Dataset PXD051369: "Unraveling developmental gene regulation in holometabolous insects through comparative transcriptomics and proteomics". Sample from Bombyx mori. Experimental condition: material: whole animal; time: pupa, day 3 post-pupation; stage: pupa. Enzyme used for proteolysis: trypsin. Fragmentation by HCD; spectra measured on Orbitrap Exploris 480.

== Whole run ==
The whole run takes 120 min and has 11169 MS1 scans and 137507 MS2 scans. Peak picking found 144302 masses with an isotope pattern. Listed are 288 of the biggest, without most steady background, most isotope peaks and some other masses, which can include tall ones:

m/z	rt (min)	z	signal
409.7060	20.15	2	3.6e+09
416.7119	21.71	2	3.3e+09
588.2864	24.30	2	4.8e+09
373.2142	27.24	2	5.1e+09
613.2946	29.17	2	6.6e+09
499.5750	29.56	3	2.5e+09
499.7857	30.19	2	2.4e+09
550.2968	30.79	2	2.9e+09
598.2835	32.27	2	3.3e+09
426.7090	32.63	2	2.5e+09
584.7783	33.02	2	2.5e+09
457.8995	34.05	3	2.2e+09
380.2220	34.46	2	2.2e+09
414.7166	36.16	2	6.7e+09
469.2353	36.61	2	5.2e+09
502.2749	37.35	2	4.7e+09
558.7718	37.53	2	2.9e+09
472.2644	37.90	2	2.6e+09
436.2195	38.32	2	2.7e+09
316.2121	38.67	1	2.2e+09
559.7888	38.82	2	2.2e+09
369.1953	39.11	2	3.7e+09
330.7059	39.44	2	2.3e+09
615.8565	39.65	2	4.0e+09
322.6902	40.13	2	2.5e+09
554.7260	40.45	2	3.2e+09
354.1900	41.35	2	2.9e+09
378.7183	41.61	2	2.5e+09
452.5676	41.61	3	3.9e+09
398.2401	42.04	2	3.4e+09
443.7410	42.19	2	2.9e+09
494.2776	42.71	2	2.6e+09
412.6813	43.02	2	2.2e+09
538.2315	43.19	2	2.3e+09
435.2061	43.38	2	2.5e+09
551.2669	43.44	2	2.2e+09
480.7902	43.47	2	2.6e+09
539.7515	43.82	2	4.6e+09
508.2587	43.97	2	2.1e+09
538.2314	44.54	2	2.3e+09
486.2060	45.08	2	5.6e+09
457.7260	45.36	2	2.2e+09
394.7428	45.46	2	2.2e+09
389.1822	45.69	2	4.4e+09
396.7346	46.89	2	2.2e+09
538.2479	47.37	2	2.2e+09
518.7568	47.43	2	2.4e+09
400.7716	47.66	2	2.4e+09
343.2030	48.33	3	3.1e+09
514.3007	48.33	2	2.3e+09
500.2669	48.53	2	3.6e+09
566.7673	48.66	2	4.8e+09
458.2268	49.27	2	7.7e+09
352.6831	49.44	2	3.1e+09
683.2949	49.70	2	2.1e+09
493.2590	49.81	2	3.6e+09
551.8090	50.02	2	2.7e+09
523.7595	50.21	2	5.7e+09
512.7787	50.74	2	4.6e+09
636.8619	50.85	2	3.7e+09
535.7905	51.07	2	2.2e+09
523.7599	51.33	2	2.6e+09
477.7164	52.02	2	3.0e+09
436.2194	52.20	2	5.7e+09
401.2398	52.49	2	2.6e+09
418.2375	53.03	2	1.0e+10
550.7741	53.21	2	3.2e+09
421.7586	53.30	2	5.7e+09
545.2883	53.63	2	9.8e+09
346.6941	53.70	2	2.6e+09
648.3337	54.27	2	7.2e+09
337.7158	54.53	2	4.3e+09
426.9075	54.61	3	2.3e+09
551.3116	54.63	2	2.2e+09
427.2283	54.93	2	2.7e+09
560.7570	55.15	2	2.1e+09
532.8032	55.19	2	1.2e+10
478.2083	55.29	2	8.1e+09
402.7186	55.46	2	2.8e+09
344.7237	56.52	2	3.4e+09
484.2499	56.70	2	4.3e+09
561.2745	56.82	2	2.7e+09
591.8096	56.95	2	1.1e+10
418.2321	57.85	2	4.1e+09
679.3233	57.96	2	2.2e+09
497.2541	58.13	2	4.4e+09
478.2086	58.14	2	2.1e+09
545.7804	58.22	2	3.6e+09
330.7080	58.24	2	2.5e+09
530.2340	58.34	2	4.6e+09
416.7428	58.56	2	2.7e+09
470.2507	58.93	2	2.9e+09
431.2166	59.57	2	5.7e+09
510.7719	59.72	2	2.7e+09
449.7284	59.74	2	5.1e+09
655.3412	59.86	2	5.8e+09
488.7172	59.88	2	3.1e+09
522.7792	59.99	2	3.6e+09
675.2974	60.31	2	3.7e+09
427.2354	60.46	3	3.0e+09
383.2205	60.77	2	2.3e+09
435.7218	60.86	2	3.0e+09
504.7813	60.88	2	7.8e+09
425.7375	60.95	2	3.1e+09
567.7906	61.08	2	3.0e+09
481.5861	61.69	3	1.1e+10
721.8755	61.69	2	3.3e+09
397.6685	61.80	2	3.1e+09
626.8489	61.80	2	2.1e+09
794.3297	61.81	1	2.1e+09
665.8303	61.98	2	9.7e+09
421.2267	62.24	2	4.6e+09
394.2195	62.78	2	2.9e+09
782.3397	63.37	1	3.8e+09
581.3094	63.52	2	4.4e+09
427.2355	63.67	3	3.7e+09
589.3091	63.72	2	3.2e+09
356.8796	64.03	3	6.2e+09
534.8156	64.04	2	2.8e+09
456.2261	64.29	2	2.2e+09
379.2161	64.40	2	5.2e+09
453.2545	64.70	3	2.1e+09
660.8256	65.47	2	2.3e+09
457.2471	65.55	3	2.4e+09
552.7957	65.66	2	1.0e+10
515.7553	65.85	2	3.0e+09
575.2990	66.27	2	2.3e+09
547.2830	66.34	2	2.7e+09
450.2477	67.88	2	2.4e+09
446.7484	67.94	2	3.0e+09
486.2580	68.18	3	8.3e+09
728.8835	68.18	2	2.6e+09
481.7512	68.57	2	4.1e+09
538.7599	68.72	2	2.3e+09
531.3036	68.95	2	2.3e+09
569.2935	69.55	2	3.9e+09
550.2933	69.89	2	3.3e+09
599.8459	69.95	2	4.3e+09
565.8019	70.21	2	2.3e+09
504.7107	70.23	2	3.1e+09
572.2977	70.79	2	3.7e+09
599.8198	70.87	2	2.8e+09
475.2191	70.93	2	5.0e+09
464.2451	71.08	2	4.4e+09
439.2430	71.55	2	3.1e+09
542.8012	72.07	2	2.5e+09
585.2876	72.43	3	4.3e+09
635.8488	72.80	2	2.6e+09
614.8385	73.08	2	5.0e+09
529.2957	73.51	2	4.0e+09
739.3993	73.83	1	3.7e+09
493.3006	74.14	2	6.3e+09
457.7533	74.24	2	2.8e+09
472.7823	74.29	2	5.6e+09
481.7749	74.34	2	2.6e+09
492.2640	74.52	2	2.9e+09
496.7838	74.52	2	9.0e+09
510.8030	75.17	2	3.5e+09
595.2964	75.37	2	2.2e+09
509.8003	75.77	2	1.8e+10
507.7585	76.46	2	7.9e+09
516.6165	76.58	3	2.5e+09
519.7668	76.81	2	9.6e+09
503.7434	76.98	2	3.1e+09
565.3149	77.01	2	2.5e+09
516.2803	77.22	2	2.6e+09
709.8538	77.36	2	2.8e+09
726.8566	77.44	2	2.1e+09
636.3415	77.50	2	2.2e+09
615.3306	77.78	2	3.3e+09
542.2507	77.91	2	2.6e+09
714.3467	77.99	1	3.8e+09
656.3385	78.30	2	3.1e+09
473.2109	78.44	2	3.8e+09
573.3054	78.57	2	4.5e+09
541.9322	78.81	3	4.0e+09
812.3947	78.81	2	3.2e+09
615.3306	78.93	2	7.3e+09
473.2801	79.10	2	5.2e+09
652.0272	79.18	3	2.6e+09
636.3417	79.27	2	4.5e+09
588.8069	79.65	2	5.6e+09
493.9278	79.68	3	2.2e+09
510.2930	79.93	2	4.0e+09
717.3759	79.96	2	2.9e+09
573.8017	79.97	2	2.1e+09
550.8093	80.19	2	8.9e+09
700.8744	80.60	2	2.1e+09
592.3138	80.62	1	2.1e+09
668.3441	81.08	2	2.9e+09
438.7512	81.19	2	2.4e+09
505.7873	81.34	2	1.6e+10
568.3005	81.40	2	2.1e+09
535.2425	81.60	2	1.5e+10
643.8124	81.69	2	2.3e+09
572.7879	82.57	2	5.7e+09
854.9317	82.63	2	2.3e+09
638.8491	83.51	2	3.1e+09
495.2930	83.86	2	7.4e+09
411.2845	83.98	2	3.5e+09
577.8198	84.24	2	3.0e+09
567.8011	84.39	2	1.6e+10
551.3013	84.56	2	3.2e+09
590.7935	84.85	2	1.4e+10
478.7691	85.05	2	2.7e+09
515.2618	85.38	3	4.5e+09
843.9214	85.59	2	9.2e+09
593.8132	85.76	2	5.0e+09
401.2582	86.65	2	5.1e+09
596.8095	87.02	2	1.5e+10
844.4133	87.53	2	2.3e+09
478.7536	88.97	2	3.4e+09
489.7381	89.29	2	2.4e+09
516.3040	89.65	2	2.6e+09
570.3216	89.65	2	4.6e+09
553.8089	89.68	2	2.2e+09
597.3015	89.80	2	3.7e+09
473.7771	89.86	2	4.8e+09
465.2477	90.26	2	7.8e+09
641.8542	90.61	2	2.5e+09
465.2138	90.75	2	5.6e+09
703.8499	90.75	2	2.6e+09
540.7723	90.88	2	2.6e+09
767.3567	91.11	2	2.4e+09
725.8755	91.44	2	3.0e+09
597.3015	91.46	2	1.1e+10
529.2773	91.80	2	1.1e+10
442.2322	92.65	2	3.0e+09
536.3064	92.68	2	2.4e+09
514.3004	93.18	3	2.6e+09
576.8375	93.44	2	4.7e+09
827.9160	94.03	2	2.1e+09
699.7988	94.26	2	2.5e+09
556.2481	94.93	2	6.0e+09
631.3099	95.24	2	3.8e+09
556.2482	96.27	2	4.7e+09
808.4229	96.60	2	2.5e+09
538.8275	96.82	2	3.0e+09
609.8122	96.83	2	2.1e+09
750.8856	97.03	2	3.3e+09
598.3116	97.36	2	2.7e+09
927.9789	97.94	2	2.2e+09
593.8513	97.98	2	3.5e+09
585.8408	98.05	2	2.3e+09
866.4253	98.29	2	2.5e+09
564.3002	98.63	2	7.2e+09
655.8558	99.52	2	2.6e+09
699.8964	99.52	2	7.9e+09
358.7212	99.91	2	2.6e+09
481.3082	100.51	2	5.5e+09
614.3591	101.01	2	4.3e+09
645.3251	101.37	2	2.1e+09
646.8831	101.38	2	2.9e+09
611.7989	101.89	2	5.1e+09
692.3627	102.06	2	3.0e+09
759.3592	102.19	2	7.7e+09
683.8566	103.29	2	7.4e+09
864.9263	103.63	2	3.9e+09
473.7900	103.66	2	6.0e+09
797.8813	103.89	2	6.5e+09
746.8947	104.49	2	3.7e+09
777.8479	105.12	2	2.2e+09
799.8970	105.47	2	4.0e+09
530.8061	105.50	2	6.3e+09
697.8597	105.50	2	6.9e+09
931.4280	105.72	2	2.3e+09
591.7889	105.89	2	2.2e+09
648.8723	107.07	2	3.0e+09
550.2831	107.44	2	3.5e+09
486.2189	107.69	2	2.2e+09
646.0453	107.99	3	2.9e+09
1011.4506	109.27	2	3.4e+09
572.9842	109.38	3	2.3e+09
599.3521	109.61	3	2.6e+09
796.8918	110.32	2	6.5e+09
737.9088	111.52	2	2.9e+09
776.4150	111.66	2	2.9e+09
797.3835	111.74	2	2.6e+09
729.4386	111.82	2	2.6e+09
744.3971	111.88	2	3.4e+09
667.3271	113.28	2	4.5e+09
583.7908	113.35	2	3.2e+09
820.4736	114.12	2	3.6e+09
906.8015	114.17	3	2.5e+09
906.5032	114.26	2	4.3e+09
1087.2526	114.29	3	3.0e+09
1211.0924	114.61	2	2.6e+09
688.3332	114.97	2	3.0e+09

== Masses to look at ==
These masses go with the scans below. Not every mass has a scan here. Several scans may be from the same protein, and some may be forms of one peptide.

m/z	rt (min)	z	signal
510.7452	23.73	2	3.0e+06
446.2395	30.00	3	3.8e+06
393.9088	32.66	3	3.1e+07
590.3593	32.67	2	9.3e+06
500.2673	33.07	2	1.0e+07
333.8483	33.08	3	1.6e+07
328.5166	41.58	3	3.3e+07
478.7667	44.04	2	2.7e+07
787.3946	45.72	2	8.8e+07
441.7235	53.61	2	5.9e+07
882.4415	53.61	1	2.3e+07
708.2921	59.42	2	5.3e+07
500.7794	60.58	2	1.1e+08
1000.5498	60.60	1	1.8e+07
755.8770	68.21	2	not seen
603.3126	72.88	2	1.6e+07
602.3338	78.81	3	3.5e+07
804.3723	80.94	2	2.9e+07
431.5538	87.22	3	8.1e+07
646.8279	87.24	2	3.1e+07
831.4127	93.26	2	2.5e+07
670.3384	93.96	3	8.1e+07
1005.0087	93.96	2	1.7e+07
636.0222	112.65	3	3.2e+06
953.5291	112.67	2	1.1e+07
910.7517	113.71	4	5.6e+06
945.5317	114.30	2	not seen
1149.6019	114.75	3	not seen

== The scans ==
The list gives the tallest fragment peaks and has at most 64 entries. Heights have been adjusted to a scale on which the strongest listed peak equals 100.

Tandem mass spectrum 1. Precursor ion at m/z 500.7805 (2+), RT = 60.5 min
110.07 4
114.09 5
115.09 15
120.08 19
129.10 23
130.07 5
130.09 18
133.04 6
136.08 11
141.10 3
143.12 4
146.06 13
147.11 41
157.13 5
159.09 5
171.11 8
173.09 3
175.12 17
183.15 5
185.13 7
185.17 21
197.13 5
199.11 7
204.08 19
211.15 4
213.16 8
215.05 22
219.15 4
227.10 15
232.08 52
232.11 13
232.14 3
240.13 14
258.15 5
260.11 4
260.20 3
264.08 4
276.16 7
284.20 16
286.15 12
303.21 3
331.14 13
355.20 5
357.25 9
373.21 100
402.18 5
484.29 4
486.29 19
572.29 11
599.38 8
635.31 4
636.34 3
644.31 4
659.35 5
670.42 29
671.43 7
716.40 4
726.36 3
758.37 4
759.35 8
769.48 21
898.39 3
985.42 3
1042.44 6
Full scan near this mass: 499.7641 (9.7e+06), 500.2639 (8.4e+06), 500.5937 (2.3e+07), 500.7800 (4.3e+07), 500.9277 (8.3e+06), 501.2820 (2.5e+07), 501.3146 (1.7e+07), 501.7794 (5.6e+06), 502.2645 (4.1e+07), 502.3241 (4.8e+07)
Assignment: AC[Carbamidomethyl]VAILPEK 0.99
From: T-complex protein 1 subunit theta (791084, A1YM11)
Interpreted peaks:
129.10 → y(1)-H2O
130.09 → y(1)-NH3
133.04 → immonium C(cam)
143.12 → internal VA-CO
147.11 → y(1)
157.13 → internal AI-CO
171.11 → internal VA
183.15 → internal LP-CO
185.13 → internal AI
199.11 → internal PE-CO
204.08 → a(2)
211.15 → internal LP
227.10 → internal PE
232.08 → b(2)
232.11 → internal C[Carbamidomethyl]V-CO
258.15 → y(2)-H2O
260.11 → internal C[Carbamidomethyl]V
276.16 → y(2)
284.20 → internal VAI
331.14 → b(3)
355.20 → y(3)-H2O
373.21 → y(3)
402.18 → b(4)
486.29 → y(4)
599.38 → y(5)
670.42 → y(6)
769.48 → y(7)

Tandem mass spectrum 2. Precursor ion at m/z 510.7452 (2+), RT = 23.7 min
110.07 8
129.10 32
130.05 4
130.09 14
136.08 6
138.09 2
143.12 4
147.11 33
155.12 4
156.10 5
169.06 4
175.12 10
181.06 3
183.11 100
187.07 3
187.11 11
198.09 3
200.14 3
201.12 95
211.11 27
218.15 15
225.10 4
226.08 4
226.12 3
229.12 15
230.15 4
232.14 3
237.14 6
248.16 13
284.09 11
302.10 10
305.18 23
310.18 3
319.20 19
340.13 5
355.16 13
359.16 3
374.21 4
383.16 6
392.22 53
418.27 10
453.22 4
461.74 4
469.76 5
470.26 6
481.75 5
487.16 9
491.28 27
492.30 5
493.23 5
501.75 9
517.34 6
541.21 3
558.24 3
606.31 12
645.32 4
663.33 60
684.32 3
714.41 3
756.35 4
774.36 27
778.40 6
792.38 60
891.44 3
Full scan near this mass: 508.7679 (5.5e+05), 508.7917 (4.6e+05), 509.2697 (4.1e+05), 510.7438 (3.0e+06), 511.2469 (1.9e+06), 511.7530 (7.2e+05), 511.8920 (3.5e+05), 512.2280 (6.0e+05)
Assignment: EVEGDVSSAK 0.99
From: T-complex protein 1 subunit theta (791084, A1YM11)
Interpreted peaks:
129.10 → y(1)-H2O
130.09 → y(1)-NH3
147.11 → y(1)
169.06 → internal EG-H2O
187.07 → internal EG
187.11 → internal VS
200.14 → y(2)-H2O
201.12 → a(2)
211.11 → b(2)-H2O
218.15 → y(2)
229.12 → b(2)
284.09 → internal EGD-H2O
302.10 → internal EGD
305.18 → y(3)
374.21 → y(4)-H2O
392.22 → y(4)
491.28 → y(5)
606.31 → y(6)
645.32 → y(7)-H2O
663.33 → y(7)
774.36 → y(8)-H2O
792.38 → y(8)
891.44 → y(9)

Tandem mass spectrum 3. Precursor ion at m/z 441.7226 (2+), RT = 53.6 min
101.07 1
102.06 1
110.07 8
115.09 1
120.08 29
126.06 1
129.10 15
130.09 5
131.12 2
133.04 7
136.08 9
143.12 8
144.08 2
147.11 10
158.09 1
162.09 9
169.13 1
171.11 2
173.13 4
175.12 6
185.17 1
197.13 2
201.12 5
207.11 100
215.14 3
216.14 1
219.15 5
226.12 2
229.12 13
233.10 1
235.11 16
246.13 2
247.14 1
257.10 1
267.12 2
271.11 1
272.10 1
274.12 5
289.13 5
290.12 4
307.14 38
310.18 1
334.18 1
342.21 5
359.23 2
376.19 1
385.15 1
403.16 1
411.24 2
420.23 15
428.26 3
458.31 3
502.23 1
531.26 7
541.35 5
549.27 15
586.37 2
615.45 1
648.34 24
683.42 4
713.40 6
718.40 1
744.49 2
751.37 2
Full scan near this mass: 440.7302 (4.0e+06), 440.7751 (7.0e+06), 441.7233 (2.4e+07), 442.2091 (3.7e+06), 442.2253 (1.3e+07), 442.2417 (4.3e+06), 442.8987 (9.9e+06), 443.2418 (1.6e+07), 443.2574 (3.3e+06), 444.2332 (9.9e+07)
Assignment: SFVEIC[Carbamidomethyl]K 0.99
From: STI1 domain-containing protein (101742938, A0A8R2AL80)
Interpreted peaks:
102.06 → immonium E
120.08 → immonium F
129.10 → y(1)-H2O
130.09 → y(1)-NH3
133.04 → immonium C(cam)
147.11 → y(1)
201.12 → internal VE-CO
207.11 → a(2)
219.15 → internal FV-CO
229.12 → internal VE
235.11 → b(2)
246.13 → internal IC[Carbamidomethyl]-CO
247.14 → internal FV
274.12 → internal IC[Carbamidomethyl]
289.13 → y(2)-H2O
290.12 → y(2)-NH3
307.14 → y(2)
334.18 → b(3)
376.19 → internal FVE
420.23 → y(3)
502.23 → internal VEIC[Carbamidomethyl]
531.26 → y(4)-H2O
549.27 → y(4)
648.34 → y(5)

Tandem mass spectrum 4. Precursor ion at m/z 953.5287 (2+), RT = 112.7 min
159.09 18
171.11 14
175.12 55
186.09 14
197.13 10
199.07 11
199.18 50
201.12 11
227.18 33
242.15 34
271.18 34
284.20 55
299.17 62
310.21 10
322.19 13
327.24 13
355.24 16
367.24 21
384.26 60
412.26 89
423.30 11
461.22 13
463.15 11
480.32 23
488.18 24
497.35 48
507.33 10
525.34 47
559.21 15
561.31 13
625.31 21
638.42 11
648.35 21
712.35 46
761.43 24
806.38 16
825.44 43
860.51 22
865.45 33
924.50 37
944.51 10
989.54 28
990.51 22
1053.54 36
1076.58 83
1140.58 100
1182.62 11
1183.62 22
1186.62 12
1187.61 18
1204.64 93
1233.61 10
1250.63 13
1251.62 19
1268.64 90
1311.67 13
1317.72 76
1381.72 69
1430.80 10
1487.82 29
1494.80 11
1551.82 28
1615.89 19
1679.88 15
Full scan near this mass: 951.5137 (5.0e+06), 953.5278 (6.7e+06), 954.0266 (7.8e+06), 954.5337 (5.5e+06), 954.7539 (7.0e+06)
Assignment: ILGAGLLQSEVLSGM[Oxidation]VFR 0.99
From: T-complex protein 1 subunit theta (791084, A1YM11)
Interpreted peaks:
171.11 → internal LG
175.12 → y(1)
186.09 → internal GAG
199.18 → a(2)
201.12 → internal LS
227.18 → b(2)
242.15 → internal LQ
284.20 → b(3)
299.17 → internal LGAG
322.19 → y(2)
327.24 → a(4)
355.24 → b(4)
384.26 → a(5)
412.26 → b(5)
497.35 → a(6)
507.33 → b(6)-H2O
525.34 → b(6)
625.31 → y(5)
638.42 → b(7)
648.35 → y(6)-CH4SO
712.35 → y(6)
761.43 → y(7)-CH4SO
825.44 → y(7)
860.51 → y(8)-CH4SO
924.50 → y(8)
989.54 → y(9)-CH4SO
1053.54 → y(9)
1076.58 → y(10)-CH4SO
1140.58 → y(10)
1204.64 → y(11)-CH4SO
1250.63 → y(11)-H2O
1251.62 → y(11)-NH3
1268.64 → y(11)
1317.72 → y(12)-CH4SO
1381.72 → y(12)
1430.80 → y(13)-CH4SO
1487.82 → y(14)-CH4SO
1494.80 → y(13)
1551.82 → y(14)
1615.89 → y(16)-CH4SO
1679.88 → y(16)

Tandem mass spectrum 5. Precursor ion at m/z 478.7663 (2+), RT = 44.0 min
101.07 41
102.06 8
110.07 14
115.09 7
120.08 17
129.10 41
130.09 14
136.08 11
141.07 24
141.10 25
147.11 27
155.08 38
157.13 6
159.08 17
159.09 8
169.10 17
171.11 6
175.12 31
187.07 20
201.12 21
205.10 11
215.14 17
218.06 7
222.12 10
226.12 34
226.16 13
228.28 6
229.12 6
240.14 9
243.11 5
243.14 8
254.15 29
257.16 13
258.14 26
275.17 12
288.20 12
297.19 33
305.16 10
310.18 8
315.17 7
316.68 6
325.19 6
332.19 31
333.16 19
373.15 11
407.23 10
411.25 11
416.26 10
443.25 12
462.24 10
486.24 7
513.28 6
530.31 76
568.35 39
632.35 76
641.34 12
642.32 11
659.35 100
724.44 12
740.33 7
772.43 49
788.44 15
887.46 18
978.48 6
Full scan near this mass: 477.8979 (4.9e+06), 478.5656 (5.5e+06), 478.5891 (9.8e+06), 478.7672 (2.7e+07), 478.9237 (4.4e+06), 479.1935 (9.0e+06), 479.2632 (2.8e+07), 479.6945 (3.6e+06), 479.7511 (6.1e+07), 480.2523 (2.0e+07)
Assignment: APGVPQM[Oxidation]LK 0.99
From: T-complex protein 1 subunit theta (791084, A1YM11)
Interpreted peaks:
101.07 → immonium Q
129.10 → y(1)-H2O
130.09 → y(1)-NH3
141.10 → a(2)
147.11 → y(1)
169.10 → b(2)
226.12 → b(3)
297.19 → a(4)
316.68 → y(5)++
325.19 → b(4)
407.23 → y(3)
411.25 → y(8)-CH4SO++
443.25 → y(8)++
568.35 → y(5)-CH4SO
632.35 → y(5)
724.44 → y(7)-CH4SO
788.44 → y(7)

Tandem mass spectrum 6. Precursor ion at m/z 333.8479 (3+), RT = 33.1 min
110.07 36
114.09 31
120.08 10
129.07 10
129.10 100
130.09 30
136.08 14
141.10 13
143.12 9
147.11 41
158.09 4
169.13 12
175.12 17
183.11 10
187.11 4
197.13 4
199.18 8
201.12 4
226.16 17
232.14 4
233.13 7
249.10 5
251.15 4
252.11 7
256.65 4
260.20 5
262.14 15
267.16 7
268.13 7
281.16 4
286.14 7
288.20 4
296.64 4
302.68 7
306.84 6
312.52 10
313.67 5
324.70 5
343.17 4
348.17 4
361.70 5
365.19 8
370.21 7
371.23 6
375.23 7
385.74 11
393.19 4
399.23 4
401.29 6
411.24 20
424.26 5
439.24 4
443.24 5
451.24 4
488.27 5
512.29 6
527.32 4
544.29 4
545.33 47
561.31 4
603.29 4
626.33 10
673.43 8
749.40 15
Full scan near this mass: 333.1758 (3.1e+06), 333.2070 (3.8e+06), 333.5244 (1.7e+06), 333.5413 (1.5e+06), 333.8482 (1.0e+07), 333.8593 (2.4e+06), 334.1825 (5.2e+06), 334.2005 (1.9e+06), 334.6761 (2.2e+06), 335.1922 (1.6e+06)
Assignment: M[Oxidation]IINHIDK 0.98
From: T-complex protein 1 subunit theta (791084, A1YM11)
Interpreted peaks:
110.07 → immonium H
129.10 → y(1)-H2O
130.09 → y(1)-NH3
147.11 → y(1)
197.13 → b(2)-CH4SO
233.13 → a(2)
256.65 → y(4)++
262.14 → y(2)
312.52 → prec-CH4SO+++
313.67 → y(5)++
361.70 → y(6)-NH3++
365.19 → internal INH
370.21 → y(6)++
512.29 → y(4)
561.31 → b(5)-CH4SO
626.33 → y(5)

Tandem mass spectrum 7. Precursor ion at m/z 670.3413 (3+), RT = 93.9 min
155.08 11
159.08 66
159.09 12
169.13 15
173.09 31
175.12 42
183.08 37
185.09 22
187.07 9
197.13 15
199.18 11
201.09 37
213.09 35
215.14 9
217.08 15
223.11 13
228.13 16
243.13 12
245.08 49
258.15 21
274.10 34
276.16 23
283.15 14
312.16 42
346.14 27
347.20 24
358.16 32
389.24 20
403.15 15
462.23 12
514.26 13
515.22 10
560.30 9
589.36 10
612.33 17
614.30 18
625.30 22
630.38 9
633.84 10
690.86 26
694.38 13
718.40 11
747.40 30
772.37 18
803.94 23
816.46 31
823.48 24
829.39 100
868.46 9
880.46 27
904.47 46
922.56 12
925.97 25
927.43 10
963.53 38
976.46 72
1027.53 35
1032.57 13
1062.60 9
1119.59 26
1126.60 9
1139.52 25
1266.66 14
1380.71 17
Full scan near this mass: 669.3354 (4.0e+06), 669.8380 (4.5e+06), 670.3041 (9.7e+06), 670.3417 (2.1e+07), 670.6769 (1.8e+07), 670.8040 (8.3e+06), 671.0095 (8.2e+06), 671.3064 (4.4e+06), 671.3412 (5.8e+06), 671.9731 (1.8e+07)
Assignment: SADELLNFSKGEESLLEK 0.99
From: T-complex protein 1 subunit theta (791084, A1YM11)
Interpreted peaks:
159.08 → b(2)
258.15 → y(2)-H2O
274.10 → b(3)
276.16 → y(2)
358.16 → internal DEL
389.24 → y(3)
403.15 → b(4)
560.30 → y(10)++
589.36 → y(5)
633.84 → y(11)++
690.86 → y(12)++
718.40 → y(6)
747.40 → y(13)++
803.94 → y(14)++
868.46 → y(15)++
904.47 → y(8)
925.97 → y(16)++
1032.57 → y(9)
1119.59 → y(10)
1266.66 → y(11)
1380.71 → y(12)

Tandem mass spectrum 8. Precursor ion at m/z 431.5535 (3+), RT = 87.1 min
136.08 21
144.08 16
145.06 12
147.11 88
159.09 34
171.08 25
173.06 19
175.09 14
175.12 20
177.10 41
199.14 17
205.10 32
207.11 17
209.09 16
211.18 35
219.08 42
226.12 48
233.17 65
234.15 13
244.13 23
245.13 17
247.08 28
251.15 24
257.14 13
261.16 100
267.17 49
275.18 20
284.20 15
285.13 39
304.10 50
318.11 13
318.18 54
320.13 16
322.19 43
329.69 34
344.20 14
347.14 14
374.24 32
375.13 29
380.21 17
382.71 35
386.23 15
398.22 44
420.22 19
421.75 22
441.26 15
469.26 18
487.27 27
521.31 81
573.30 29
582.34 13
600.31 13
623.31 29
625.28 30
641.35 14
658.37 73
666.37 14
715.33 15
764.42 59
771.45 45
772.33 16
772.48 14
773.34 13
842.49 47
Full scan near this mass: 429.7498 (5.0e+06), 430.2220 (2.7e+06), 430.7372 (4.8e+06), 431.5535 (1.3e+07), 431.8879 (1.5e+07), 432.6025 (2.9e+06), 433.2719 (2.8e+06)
Assignment: FGDMALHFLNK 0.99
From: T-complex protein 1 subunit theta (791084, A1YM11)
Interpreted peaks:
147.11 → y(1)
177.10 → a(2)
205.10 → b(2)
244.13 → y(2)-NH3
261.16 → y(2)
304.10 → internal GDM
318.11 → internal DMA
320.13 → b(3)
322.19 → internal ALH
329.69 → y(5)++
374.24 → y(3)
375.13 → internal GDMA
386.23 → y(6)++
398.22 → internal LHF
421.75 → y(7)++
469.26 → internal ALHF
487.27 → y(8)++
521.31 → y(4)
573.30 → y(10)++
641.35 → y(5)-NH3
658.37 → y(5)
771.45 → y(6)
842.49 → y(7)

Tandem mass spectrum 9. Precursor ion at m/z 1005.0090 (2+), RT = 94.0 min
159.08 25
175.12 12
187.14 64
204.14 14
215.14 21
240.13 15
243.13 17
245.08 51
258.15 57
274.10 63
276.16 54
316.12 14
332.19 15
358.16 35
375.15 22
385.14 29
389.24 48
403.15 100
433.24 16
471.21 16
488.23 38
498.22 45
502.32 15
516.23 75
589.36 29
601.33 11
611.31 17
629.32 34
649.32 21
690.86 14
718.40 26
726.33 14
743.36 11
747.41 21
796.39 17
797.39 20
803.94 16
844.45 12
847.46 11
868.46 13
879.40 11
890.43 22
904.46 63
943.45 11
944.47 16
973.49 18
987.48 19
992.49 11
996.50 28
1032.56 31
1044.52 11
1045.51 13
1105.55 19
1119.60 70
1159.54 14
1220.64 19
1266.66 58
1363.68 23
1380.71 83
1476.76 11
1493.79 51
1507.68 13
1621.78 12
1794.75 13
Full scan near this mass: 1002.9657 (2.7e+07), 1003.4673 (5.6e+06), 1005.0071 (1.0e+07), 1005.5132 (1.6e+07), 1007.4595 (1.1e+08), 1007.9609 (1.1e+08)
Same neutral mass as scan 7, in a different charge state and at about the same time. Shared peaks include scan 7's y(8), y(9), y(10), y(11), y(12), y(12)++, y(14)++ and y(15)++.
Assignment: SADELLNFSKGEESLLEK 0.99
From: T-complex protein 1 subunit theta (791084, A1YM11)
Interpreted peaks:
159.08 → b(2)
215.14 → internal EL-CO
243.13 → internal EL
245.08 → internal DE
258.15 → y(2)-H2O
274.10 → b(3)
276.16 → y(2)
316.12 → internal ADE
358.16 → internal DEL
375.15 → a(4)
385.14 → b(4)-H2O
389.24 → y(3)
403.15 → b(4)
488.23 → a(5)
498.22 → b(5)-H2O
502.32 → y(4)
516.23 → b(5)
589.36 → y(5)
611.31 → b(6)-H2O
629.32 → b(6)
690.86 → y(12)++
718.40 → y(6)
726.33 → b(7)-NH3
743.36 → b(7)
803.94 → y(14)++
868.46 → y(15)++
890.43 → b(8)
904.46 → y(8)
996.50 → prec-NH3++
1032.56 → y(9)
1105.55 → b(10)
1119.60 → y(10)
1266.66 → y(11)
1363.68 → y(12)-NH3
1380.71 → y(12)
1476.76 → y(13)-NH3
1493.79 → y(13)

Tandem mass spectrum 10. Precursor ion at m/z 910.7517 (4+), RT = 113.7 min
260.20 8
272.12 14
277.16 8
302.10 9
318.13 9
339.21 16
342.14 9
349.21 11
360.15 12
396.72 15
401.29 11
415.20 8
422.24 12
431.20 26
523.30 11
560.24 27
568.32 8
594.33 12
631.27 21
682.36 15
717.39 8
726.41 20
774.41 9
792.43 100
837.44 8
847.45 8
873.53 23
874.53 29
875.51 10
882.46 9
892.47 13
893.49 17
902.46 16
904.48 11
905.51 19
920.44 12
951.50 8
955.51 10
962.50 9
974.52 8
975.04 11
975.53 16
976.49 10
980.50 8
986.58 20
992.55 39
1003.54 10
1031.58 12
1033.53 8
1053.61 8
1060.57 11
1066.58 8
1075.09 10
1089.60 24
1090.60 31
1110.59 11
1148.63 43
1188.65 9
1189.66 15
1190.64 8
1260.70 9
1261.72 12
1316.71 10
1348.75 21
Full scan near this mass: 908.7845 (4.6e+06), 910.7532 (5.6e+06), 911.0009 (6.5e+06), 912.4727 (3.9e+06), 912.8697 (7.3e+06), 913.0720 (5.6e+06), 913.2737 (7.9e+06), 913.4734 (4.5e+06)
Assignment: TQPQLLHHPQLAFFKDYLISLGVSLPTATFGAK picked at isotope +1 0.90
From: STI1 domain-containing protein (101742938, A0A8R2AL80)
Interpreted peaks:
339.21 → internal PQL
396.72 → y(8)++
422.24 → y(4)
523.30 → y(5)
594.33 → y(6)
726.41 → internal PQLLHH
774.41 → y(8)-H2O
792.43 → y(8)
905.51 → y(9)
951.50 → b(16)++
955.51 → b(8)
974.52 → y(10)-H2O
975.53 → y(10)-NH3
992.55 → y(10)
1089.60 → b(18)++
1148.63 → y(12)
1189.66 → b(20)++
1261.72 → y(13)
1348.75 → y(14)

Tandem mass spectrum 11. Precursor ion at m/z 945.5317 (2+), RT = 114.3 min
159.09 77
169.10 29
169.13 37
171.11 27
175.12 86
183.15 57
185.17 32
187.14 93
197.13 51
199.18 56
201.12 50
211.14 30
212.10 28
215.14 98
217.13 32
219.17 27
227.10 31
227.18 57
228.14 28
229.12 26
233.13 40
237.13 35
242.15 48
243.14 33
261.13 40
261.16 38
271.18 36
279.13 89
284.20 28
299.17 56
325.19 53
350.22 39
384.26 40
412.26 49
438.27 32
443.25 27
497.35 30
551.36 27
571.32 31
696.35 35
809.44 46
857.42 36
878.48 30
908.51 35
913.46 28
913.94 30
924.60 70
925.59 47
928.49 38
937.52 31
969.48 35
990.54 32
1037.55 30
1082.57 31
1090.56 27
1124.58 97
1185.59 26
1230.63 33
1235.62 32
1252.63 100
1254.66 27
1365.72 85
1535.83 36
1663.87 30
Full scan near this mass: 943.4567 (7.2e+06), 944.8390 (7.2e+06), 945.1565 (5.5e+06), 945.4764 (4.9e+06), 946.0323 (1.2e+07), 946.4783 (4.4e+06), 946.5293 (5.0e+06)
Against scan 4, this peptide measures about 15.99 Da lighter. Shared peaks include scan 4's b(2), b(3), b(5) and y(1). Shifted by that mass: that scan's y(6) to 696.35, y(7) to 809.44, y(8) to 908.51, y(9) to 1037.55, y(10) to 1124.58.
Assignment: ILGAGLLQSEVLSGMVFR 0.99
From: T-complex protein 1 subunit theta (791084, A1YM11)
Interpreted peaks:
175.12 → y(1)
199.18 → a(2)
227.18 → b(2)
242.15 → internal LGA
284.20 → b(3)
299.17 → internal LGAG
384.26 → a(5)
412.26 → b(5)
696.35 → y(6)
809.44 → y(7)
908.51 → y(8)
1037.55 → y(9)
1124.58 → y(10)
1235.62 → y(11)-NH3
1252.63 → y(11)
1365.72 → y(12)
1535.83 → y(14)
1663.87 → y(16)

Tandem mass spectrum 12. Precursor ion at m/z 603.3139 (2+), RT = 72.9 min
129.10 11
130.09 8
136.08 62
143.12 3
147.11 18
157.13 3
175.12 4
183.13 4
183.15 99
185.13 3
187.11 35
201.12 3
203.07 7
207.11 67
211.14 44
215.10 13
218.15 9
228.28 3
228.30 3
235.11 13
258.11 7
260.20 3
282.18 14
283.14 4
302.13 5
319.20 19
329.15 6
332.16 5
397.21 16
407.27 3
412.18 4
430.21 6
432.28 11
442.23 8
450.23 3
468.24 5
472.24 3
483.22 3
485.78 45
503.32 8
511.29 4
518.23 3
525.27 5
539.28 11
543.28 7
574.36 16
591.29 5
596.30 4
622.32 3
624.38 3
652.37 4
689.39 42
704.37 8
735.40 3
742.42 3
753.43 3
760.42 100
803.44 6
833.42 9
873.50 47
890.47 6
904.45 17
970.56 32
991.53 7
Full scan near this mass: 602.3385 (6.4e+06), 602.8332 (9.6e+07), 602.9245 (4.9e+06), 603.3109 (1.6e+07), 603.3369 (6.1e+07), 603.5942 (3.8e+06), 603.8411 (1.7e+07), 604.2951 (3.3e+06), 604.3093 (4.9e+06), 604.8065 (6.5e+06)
Assignment: DVTSNPANFIK 0.99
From: STI1 domain-containing protein (101742938, A0A8R2AL80)
Interpreted peaks:
129.10 → y(1)-H2O
130.09 → y(1)-NH3
147.11 → y(1)
187.11 → a(2)
215.10 → b(2)
260.20 → y(2)
407.27 → y(3)
689.39 → y(6)
803.44 → y(7)
890.47 → y(8)
991.53 → y(9)

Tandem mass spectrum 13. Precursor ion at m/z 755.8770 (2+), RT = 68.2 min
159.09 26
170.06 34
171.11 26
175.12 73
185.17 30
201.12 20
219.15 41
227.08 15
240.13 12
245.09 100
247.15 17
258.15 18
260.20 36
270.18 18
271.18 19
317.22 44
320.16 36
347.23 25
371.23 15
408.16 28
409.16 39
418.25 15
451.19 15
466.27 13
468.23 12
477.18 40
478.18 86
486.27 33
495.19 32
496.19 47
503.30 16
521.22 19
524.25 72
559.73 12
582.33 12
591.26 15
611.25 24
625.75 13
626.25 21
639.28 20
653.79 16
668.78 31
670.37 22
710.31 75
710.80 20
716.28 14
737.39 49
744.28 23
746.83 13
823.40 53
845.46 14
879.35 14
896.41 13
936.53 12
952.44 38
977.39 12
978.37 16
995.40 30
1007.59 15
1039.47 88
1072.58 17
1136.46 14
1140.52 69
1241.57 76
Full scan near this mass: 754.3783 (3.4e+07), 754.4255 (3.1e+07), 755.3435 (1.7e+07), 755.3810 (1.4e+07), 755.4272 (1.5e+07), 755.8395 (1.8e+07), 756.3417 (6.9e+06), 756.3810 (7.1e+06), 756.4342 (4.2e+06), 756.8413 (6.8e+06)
Assignment: LGVTTSEIADGYER 0.99
From: T-complex protein 1 subunit theta (791084, A1YM11)
Interpreted peaks:
171.11 → b(2)
175.12 → y(1)
240.13 → internal GVT-H2O
258.15 → internal GVT
270.18 → b(3)
371.23 → b(4)
524.25 → y(4)
639.28 → y(5)
710.31 → y(6)
823.40 → y(7)
952.44 → y(8)
1039.47 → y(9)
1140.52 → y(10)
1241.57 → y(11)

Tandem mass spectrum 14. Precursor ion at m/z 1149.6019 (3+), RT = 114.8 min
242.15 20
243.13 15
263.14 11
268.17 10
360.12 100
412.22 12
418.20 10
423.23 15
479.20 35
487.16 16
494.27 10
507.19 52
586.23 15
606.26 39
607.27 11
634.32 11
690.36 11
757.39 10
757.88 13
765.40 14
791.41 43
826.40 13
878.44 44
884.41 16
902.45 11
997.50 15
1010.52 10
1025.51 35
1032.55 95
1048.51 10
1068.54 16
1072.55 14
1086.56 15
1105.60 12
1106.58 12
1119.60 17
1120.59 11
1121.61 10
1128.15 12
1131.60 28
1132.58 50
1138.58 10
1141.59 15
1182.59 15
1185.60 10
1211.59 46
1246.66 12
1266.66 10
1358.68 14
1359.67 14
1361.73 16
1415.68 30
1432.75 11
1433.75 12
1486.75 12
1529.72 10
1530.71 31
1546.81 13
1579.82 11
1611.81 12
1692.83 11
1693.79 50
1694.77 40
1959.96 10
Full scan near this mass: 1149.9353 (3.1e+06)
Assignment: FVPGAGATEIELAQQLLEFADTLPGLEQYAVR 0.90
From: T-complex protein 1 subunit theta (791084, A1YM11)
Interpreted peaks:
765.40 → y(6)
902.45 → y(16)-H2O++
1032.55 → y(9)
1072.55 → b(11)
1131.60 → y(20)++
1185.60 → b(12)
1246.66 → y(11)
1361.73 → y(12)
1432.75 → y(13)
1433.75 → y(13) isotope
1579.82 → y(14)

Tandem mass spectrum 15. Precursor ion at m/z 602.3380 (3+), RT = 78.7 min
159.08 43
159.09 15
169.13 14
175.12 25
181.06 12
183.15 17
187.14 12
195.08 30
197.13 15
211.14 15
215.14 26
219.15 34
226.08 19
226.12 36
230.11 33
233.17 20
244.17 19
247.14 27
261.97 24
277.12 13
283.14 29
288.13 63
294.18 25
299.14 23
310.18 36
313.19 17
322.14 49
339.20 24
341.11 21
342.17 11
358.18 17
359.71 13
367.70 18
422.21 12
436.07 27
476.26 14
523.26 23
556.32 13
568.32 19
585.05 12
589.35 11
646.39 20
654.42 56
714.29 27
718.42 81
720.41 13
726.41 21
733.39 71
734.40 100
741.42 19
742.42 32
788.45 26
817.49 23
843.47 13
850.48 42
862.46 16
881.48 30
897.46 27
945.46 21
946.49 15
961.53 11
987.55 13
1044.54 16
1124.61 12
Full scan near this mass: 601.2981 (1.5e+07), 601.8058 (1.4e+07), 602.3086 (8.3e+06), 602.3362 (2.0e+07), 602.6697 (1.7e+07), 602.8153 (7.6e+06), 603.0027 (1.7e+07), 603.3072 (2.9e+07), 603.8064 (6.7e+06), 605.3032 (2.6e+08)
Assignment: TQPQLLHHPQLAFFK 0.90
From: STI1 domain-containing protein (101742938, A0A8R2AL80)
Interpreted peaks:
230.11 → b(2)
294.18 → y(2)
313.19 → y(5)++
788.45 → y(13)++
850.48 → y(7)
987.55 → y(8)
1124.61 → y(9)

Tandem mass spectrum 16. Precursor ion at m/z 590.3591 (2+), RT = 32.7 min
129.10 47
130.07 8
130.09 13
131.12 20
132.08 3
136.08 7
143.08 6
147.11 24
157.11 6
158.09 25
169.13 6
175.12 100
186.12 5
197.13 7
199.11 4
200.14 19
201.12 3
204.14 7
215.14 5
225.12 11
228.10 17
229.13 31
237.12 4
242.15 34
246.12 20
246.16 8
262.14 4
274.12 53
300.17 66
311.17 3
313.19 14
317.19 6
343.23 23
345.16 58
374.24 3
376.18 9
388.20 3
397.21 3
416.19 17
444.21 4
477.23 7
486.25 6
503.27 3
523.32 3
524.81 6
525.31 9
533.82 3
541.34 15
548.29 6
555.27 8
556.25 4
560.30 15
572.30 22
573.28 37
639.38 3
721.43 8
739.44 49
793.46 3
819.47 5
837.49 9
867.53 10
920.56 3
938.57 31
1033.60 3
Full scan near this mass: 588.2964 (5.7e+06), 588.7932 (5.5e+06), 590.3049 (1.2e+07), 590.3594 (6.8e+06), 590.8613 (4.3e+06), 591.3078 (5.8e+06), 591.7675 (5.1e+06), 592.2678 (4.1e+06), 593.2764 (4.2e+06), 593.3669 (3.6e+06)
Assignment: LQAKPTPTPVK 0.75 or something else 0.25
Interpreted peaks:
129.10 → y(1)-H2O
130.09 → y(1)-NH3
147.11 → y(1)
225.12 → b(2)-NH3
242.15 → b(2)
313.19 → b(3)
343.23 → y(3)
397.21 → internal PTPT
523.32 → y(5)-H2O
524.81 → y(10)-H2O++
533.82 → y(10)++
541.34 → y(5)
639.38 → b(6)
721.43 → y(7)-H2O
739.44 → y(7)
819.47 → b(8)-H2O
837.49 → b(8)
867.53 → y(8)
920.56 → y(9)-H2O
938.57 → y(9)
1033.60 → b(10)

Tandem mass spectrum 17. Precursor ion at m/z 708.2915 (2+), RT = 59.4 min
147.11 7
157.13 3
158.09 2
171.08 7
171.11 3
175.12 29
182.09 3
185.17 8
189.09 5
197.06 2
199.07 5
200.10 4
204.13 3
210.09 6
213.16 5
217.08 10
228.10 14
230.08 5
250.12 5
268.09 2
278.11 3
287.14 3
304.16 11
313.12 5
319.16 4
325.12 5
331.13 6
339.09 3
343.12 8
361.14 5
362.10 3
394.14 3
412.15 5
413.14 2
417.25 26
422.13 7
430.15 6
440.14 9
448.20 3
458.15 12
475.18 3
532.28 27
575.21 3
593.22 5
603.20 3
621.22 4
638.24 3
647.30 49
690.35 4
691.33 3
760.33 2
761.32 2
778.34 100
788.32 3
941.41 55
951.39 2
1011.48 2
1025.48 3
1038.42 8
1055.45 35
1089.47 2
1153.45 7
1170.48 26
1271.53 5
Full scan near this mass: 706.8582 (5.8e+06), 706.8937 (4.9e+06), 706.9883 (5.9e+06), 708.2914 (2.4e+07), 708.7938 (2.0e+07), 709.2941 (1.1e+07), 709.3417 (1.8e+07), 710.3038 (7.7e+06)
Assignment: GSTDNYMDDIER 0.99
From: T-complex protein 1 subunit theta (791084, A1YM11)
Interpreted peaks:
158.09 → y(1)-NH3
171.08 → internal ST-H2O
175.12 → y(1)
189.09 → internal ST
199.07 → internal TD-H2O
217.08 → internal TD
228.10 → b(3)-H2O
230.08 → internal DN
250.12 → internal NY-CO
278.11 → internal NY
287.14 → y(2)-NH3
304.16 → y(2)
313.12 → internal TDN-H2O
331.13 → internal TDN
343.12 → b(4)-H2O
361.14 → b(4)
362.10 → internal MDD
417.25 → y(3)
458.15 → b(5)-NH3
475.18 → b(5)
532.28 → y(4)
621.22 → b(6)-NH3
638.24 → b(6)
647.30 → y(5)
760.33 → y(6)-H2O
761.32 → y(6)-NH3
778.34 → y(6)
941.41 → y(7)
1038.42 → y(8)-NH3
1055.45 → y(8)
1153.45 → y(9)-NH3
1170.48 → y(9)
1271.53 → y(10)

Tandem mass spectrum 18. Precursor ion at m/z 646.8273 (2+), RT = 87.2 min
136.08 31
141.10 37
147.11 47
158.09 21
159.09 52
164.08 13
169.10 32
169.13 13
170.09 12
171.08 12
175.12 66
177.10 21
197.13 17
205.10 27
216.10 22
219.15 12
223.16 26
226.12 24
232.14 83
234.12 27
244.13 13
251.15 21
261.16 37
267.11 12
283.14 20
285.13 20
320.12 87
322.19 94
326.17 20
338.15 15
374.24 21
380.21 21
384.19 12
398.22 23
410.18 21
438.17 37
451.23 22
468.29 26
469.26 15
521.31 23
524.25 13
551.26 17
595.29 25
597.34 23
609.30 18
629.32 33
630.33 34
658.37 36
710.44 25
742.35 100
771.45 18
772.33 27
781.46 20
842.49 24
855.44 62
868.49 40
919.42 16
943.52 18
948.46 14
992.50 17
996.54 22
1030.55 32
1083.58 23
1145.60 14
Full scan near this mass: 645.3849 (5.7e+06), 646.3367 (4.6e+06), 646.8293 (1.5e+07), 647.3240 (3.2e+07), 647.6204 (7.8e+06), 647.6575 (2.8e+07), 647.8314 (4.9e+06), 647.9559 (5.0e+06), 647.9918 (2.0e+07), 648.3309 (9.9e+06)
The same neutral mass as scan 8, in a different charge state and at about the same time. Recurring here: that scan's b(3), y(1), y(2), y(3), y(4), y(5), y(6) and y(7).
Assignment: FGDMALHFLNK 0.99
From: T-complex protein 1 subunit theta (791084, A1YM11)
Interpreted peaks:
147.11 → y(1)
177.10 → a(2)
205.10 → b(2)
244.13 → y(2)-NH3
261.16 → y(2)
320.12 → b(3)
322.19 → internal ALH
374.24 → y(3)
398.22 → internal LHF
469.26 → internal ALHF
521.31 → y(4)
658.37 → y(5)
771.45 → y(6)
772.33 → b(7)
842.49 → y(7)
919.42 → b(8)
1145.60 → y(10)

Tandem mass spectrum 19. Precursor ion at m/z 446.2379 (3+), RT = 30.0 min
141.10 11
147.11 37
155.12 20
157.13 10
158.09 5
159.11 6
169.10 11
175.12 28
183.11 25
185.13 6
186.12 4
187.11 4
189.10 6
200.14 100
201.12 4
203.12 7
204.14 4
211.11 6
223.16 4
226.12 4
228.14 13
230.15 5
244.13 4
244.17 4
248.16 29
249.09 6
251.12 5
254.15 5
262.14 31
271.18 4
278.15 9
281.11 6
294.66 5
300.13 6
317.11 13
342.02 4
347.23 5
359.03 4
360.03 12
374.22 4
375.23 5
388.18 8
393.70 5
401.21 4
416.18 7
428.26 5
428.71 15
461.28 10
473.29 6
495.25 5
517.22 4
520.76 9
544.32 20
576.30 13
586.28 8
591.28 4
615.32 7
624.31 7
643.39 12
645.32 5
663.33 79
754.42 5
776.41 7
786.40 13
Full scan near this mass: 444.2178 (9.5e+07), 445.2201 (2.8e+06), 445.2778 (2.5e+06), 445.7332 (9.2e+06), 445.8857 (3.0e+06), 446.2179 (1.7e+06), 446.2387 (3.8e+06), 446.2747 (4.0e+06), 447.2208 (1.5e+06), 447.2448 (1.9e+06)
Assignment: unassigned
Some peaks fit a peptide that may have been co-isolated: NLSDNVTK [z=2] - y(1) 147.11, b(2) 228.14, y(2) 248.16, y(3) 347.23, y(4) 461.28, y(5) 576.30, y(6) 663.33, y(7) 776.41

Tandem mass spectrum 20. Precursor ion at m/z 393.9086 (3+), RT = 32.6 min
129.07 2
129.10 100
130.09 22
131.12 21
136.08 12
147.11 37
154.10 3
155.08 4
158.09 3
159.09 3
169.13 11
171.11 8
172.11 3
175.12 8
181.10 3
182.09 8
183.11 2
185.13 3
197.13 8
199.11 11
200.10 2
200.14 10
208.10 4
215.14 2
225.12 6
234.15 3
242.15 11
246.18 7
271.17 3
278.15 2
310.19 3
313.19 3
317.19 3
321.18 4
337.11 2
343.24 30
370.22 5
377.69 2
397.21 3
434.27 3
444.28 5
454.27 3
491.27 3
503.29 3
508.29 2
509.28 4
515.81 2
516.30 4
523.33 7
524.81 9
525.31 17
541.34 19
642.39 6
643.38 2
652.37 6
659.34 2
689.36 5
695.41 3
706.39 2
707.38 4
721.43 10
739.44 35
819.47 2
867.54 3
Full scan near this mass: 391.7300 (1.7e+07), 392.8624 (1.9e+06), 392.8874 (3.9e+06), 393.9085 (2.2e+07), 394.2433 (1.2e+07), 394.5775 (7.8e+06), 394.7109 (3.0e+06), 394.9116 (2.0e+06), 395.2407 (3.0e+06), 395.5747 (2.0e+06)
Assignment: LQAKPTPTPVK 0.75 or something else 0.25
Interpreted peaks:
129.10 → y(1)-H2O
130.09 → y(1)-NH3
147.11 → y(1)
169.13 → internal PV-CO
171.11 → internal PT-CO
172.11 → internal QA-CO
181.10 → internal PT-H2O
197.13 → internal PV
199.11 → internal PT
200.10 → internal QA
200.14 → internal AK
225.12 → b(2)-NH3
242.15 → b(2)
246.18 → y(2)
271.17 → y(5)++
313.19 → b(3)
343.24 → y(3)
370.22 → y(7)++
397.21 → internal PTPT
434.27 → y(8)++
444.28 → y(4)
523.33 → y(5)-H2O
524.81 → y(10)-H2O++
525.31 → y(10)-NH3++
541.34 → y(5)
642.39 → y(6)
721.43 → y(7)-H2O
739.44 → y(7)
819.47 → b(8)-H2O
867.54 → y(8)

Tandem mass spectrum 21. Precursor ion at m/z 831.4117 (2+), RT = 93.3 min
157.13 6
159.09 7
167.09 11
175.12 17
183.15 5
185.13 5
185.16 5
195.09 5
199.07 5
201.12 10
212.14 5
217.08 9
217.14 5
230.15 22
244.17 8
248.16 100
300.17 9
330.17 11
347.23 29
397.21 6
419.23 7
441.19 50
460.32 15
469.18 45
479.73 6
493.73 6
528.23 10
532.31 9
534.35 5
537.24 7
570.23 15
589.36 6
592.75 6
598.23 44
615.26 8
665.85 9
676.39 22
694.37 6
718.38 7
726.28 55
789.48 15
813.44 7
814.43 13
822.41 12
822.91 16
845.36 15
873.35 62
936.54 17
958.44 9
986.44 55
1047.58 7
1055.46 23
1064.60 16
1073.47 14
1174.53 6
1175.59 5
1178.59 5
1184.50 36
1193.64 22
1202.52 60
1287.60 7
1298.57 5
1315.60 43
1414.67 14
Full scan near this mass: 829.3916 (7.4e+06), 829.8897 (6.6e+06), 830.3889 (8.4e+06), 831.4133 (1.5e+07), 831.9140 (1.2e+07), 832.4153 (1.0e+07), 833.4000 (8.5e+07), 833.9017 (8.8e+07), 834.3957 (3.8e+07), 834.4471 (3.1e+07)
Assignment: [Gln->pyro-Glu]-QYGHEQFISELVTK 0.99
From: T-complex protein 1 subunit theta (791084, A1YM11)
Interpreted peaks:
167.09 → internal GH-CO
195.09 → internal GH
199.07 → internal SE-H2O
201.12 → internal IS
217.08 → internal SE
230.15 → y(2)-H2O
248.16 → y(2)
330.17 → internal ISE
347.23 → y(3)
441.19 → a(4)
460.32 → y(4)
469.18 → b(4)
493.73 → b(8)++
528.23 → b(9)-H2O++
537.24 → b(9)++
570.23 → a(5)
589.36 → y(5)
592.75 → b(10)-H2O++
598.23 → b(5)
665.85 → y(11)++
676.39 → y(6)
694.37 → y(12)++
726.28 → b(6)
789.48 → y(7)
822.41 → prec-H2O++
822.91 → prec-NH3++
845.36 → a(7)
873.35 → b(7)
936.54 → y(8)
958.44 → a(8)
986.44 → b(8)
1047.58 → y(9)-NH3
1055.46 → b(9)-H2O
1064.60 → y(9)
1073.47 → b(9)
1174.53 → a(10)
1184.50 → b(10)-H2O
1193.64 → y(10)
1202.52 → b(10)
1287.60 → a(11)
1298.57 → b(11)-NH3
1315.60 → b(11)
1414.67 → b(12)

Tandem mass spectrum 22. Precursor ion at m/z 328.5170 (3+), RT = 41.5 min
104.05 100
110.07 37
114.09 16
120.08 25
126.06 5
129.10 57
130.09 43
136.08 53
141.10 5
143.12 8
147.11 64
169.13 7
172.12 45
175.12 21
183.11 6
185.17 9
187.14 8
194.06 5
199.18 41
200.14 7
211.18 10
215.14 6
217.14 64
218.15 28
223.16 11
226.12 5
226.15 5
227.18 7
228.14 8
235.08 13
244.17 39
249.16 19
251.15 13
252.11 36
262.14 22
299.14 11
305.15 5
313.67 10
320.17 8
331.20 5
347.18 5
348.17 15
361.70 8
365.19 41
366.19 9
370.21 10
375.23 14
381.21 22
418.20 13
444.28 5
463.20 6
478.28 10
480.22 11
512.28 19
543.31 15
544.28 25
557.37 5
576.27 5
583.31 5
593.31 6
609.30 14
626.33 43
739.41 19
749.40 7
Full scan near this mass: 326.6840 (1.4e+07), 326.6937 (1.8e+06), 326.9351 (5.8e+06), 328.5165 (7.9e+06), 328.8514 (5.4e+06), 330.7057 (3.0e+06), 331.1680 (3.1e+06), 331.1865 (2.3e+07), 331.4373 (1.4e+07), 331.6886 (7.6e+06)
Relative to scan 6, this peptide measures about 15.99 Da lighter. The peaks in common include that scan's y(1), y(2), y(4), y(5), y(5)++ and y(6)++.
Assignment: MIINHIDK 0.99
From: T-complex protein 1 subunit theta (791084, A1YM11)
Interpreted peaks:
104.05 → immonium M
110.07 → immonium H
129.10 → y(1)-H2O
130.09 → y(1)-NH3
147.11 → y(1)
217.14 → a(2)
262.14 → y(2)
305.15 → y(5)-NH3++
313.67 → y(5)++
361.70 → y(6)-NH3++
365.19 → internal INH
370.21 → y(6)++
375.23 → y(3)
478.28 → internal IINH
480.22 → internal NHID
512.28 → y(4)
609.30 → y(5)-NH3
626.33 → y(5)
739.41 → y(6)

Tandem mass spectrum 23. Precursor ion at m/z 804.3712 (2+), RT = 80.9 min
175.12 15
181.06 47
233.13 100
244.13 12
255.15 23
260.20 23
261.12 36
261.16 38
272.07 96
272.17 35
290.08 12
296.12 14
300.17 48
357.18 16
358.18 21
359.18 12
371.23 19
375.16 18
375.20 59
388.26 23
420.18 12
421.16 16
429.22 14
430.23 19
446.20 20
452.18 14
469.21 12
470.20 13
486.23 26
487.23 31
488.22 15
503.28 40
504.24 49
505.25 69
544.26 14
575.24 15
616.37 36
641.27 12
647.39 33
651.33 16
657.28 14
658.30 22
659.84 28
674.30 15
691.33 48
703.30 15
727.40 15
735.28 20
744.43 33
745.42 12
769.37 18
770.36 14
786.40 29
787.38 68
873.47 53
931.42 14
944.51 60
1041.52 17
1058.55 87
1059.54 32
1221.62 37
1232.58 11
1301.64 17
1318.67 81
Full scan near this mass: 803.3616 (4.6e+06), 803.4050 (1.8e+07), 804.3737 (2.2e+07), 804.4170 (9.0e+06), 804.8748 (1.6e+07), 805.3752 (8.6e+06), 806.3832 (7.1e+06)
Assignment: [Acetyl]-SC[Carbamidomethyl]PYNAEQLDQLK 0.99
From: STI1 domain-containing protein (101742938, A0A8R2AL80)
Interpreted peaks:
260.20 → y(2)
272.07 → b(2)-H2O
290.08 → b(2)
357.18 → internal QLD
371.23 → y(3)-NH3
388.26 → y(3)
421.16 → internal C[Carbamidomethyl]PY
446.20 → internal PYNA
503.28 → y(4)
575.24 → internal PYNAE
616.37 → y(5)
651.33 → y(11)-NH3++
659.84 → y(11)++
703.30 → internal PYNAEQ
727.40 → y(6)-NH3
735.28 → b(6)
744.43 → y(6)
873.47 → y(7)
944.51 → y(8)
1041.52 → y(9)-NH3
1058.55 → y(9)
1221.62 → y(10)
1301.64 → y(11)-NH3
1318.67 → y(11)

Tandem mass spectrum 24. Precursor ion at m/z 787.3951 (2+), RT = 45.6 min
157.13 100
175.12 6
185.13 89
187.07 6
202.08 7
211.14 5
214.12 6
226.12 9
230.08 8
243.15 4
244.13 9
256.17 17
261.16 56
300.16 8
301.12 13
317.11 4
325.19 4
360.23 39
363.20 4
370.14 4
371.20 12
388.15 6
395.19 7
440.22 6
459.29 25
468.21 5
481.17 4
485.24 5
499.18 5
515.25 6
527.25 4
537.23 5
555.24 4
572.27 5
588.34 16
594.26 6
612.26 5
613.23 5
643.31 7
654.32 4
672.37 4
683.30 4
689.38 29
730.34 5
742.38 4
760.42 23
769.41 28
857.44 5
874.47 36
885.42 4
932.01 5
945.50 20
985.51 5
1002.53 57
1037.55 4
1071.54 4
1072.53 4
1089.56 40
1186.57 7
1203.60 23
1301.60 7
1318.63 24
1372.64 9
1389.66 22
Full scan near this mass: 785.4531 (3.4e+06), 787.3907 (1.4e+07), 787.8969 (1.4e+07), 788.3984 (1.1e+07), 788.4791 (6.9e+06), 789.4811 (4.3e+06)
Assignment: ALADNSGANATEVVNK 0.99
From: T-complex protein 1 subunit theta (791084, A1YM11)
Interpreted peaks:
157.13 → a(2)
185.13 → b(2)
187.07 → internal AD
202.08 → internal NS
214.12 → internal VN
230.08 → internal DN
243.15 → y(2)-H2O
244.13 → y(2)-NH3
256.17 → b(3)
261.16 → y(2)
300.16 → internal LAD
301.12 → internal ADN
317.11 → internal DNS
360.23 → y(3)
371.20 → b(4)
388.15 → internal ADNS
459.29 → y(4)
468.21 → b(5)-NH3
485.24 → b(5)
555.24 → b(6)-NH3
572.27 → b(6)
588.34 → y(5)
612.26 → b(7)-NH3
683.30 → b(8)-NH3
689.38 → y(6)
760.42 → y(7)
857.44 → y(8)-NH3
874.47 → y(8)
945.50 → y(9)
985.51 → y(10)-NH3
1002.53 → y(10)
1071.54 → y(11)-H2O
1072.53 → y(11)-NH3
1089.56 → y(11)
1186.57 → y(12)-NH3
1203.60 → y(12)
1301.60 → y(13)-NH3
1318.63 → y(13)
1372.64 → y(14)-NH3
1389.66 → y(14)

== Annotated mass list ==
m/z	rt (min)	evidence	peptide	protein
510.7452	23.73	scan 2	EVEGDVSSAK	T-complex protein 1 subunit theta (A1YM11)
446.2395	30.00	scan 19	no label	-
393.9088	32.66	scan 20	LQAKPTPTPVK (uncertain)	-
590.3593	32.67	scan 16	LQAKPTPTPVK (uncertain)	-
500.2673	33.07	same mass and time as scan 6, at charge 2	M[Oxidation]IINHIDK	T-complex protein 1 subunit theta (A1YM11)
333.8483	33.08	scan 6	M[Oxidation]IINHIDK	T-complex protein 1 subunit theta (A1YM11)
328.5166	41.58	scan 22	MIINHIDK	T-complex protein 1 subunit theta (A1YM11)
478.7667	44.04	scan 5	APGVPQM[Oxidation]LK	T-complex protein 1 subunit theta (A1YM11)
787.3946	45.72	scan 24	ALADNSGANATEVVNK	T-complex protein 1 subunit theta (A1YM11)
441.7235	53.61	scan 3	SFVEIC[Carbamidomethyl]K	STI1 domain-containing protein (A0A8R2AL80)
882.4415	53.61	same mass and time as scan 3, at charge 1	SFVEIC[Carbamidomethyl]K	STI1 domain-containing protein (A0A8R2AL80)
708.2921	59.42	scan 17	GSTDNYMDDIER	T-complex protein 1 subunit theta (A1YM11)
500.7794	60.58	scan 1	AC[Carbamidomethyl]VAILPEK	T-complex protein 1 subunit theta (A1YM11)
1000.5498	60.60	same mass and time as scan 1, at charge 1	AC[Carbamidomethyl]VAILPEK	T-complex protein 1 subunit theta (A1YM11)
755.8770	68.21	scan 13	LGVTTSEIADGYER	T-complex protein 1 subunit theta (A1YM11)
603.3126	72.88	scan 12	DVTSNPANFIK	STI1 domain-containing protein (A0A8R2AL80)
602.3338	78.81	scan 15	TQPQLLHHPQLAFFK	STI1 domain-containing protein (A0A8R2AL80)
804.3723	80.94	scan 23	[Acetyl]-SC[Carbamidomethyl]PYNAEQLDQLK	STI1 domain-containing protein (A0A8R2AL80)
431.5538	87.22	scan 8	FGDMALHFLNK	T-complex protein 1 subunit theta (A1YM11)
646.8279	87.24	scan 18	FGDMALHFLNK	T-complex protein 1 subunit theta (A1YM11)
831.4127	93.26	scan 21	[Gln->pyro-Glu]-QYGHEQFISELVTK	T-complex protein 1 subunit theta (A1YM11)
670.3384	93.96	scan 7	SADELLNFSKGEESLLEK	T-complex protein 1 subunit theta (A1YM11)
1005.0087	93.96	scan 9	SADELLNFSKGEESLLEK	T-complex protein 1 subunit theta (A1YM11)
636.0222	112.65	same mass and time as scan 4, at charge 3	ILGAGLLQSEVLSGM[Oxidation]VFR	T-complex protein 1 subunit theta (A1YM11)
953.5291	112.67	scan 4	ILGAGLLQSEVLSGM[Oxidation]VFR	T-complex protein 1 subunit theta (A1YM11)
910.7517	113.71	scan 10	TQPQLLHHPQLAFFKDYLISLGVSLPTATFGAK picked at isotope +1	STI1 domain-containing protein (A0A8R2AL80)
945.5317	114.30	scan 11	ILGAGLLQSEVLSGMVFR	T-complex protein 1 subunit theta (A1YM11)
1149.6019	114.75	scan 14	FVPGAGATEIELAQQLLEFADTLPGLEQYAVR	T-complex protein 1 subunit theta (A1YM11)

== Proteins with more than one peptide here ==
- Scans 1, 2, 4, 5, 6, 7, 8, 9, 11, 13, 14, 17, 18, 21, 22 and 24: 12 peptides of T-complex protein 1 subunit theta (791084, A1YM11). These scans cover residues 8-16, 55-62, 121-134, 172-194, 207-224, 226-235, 261-278, 297-307, 379-390, 408-439 and 451-466 of its 545 residues.
- Scans 3, 10, 12, 15 and 23: 5 peptides of STI1 domain-containing protein (101742938, A0A8R2AL80). These scans cover residues 2-54 and 331-341 of its 393 residues.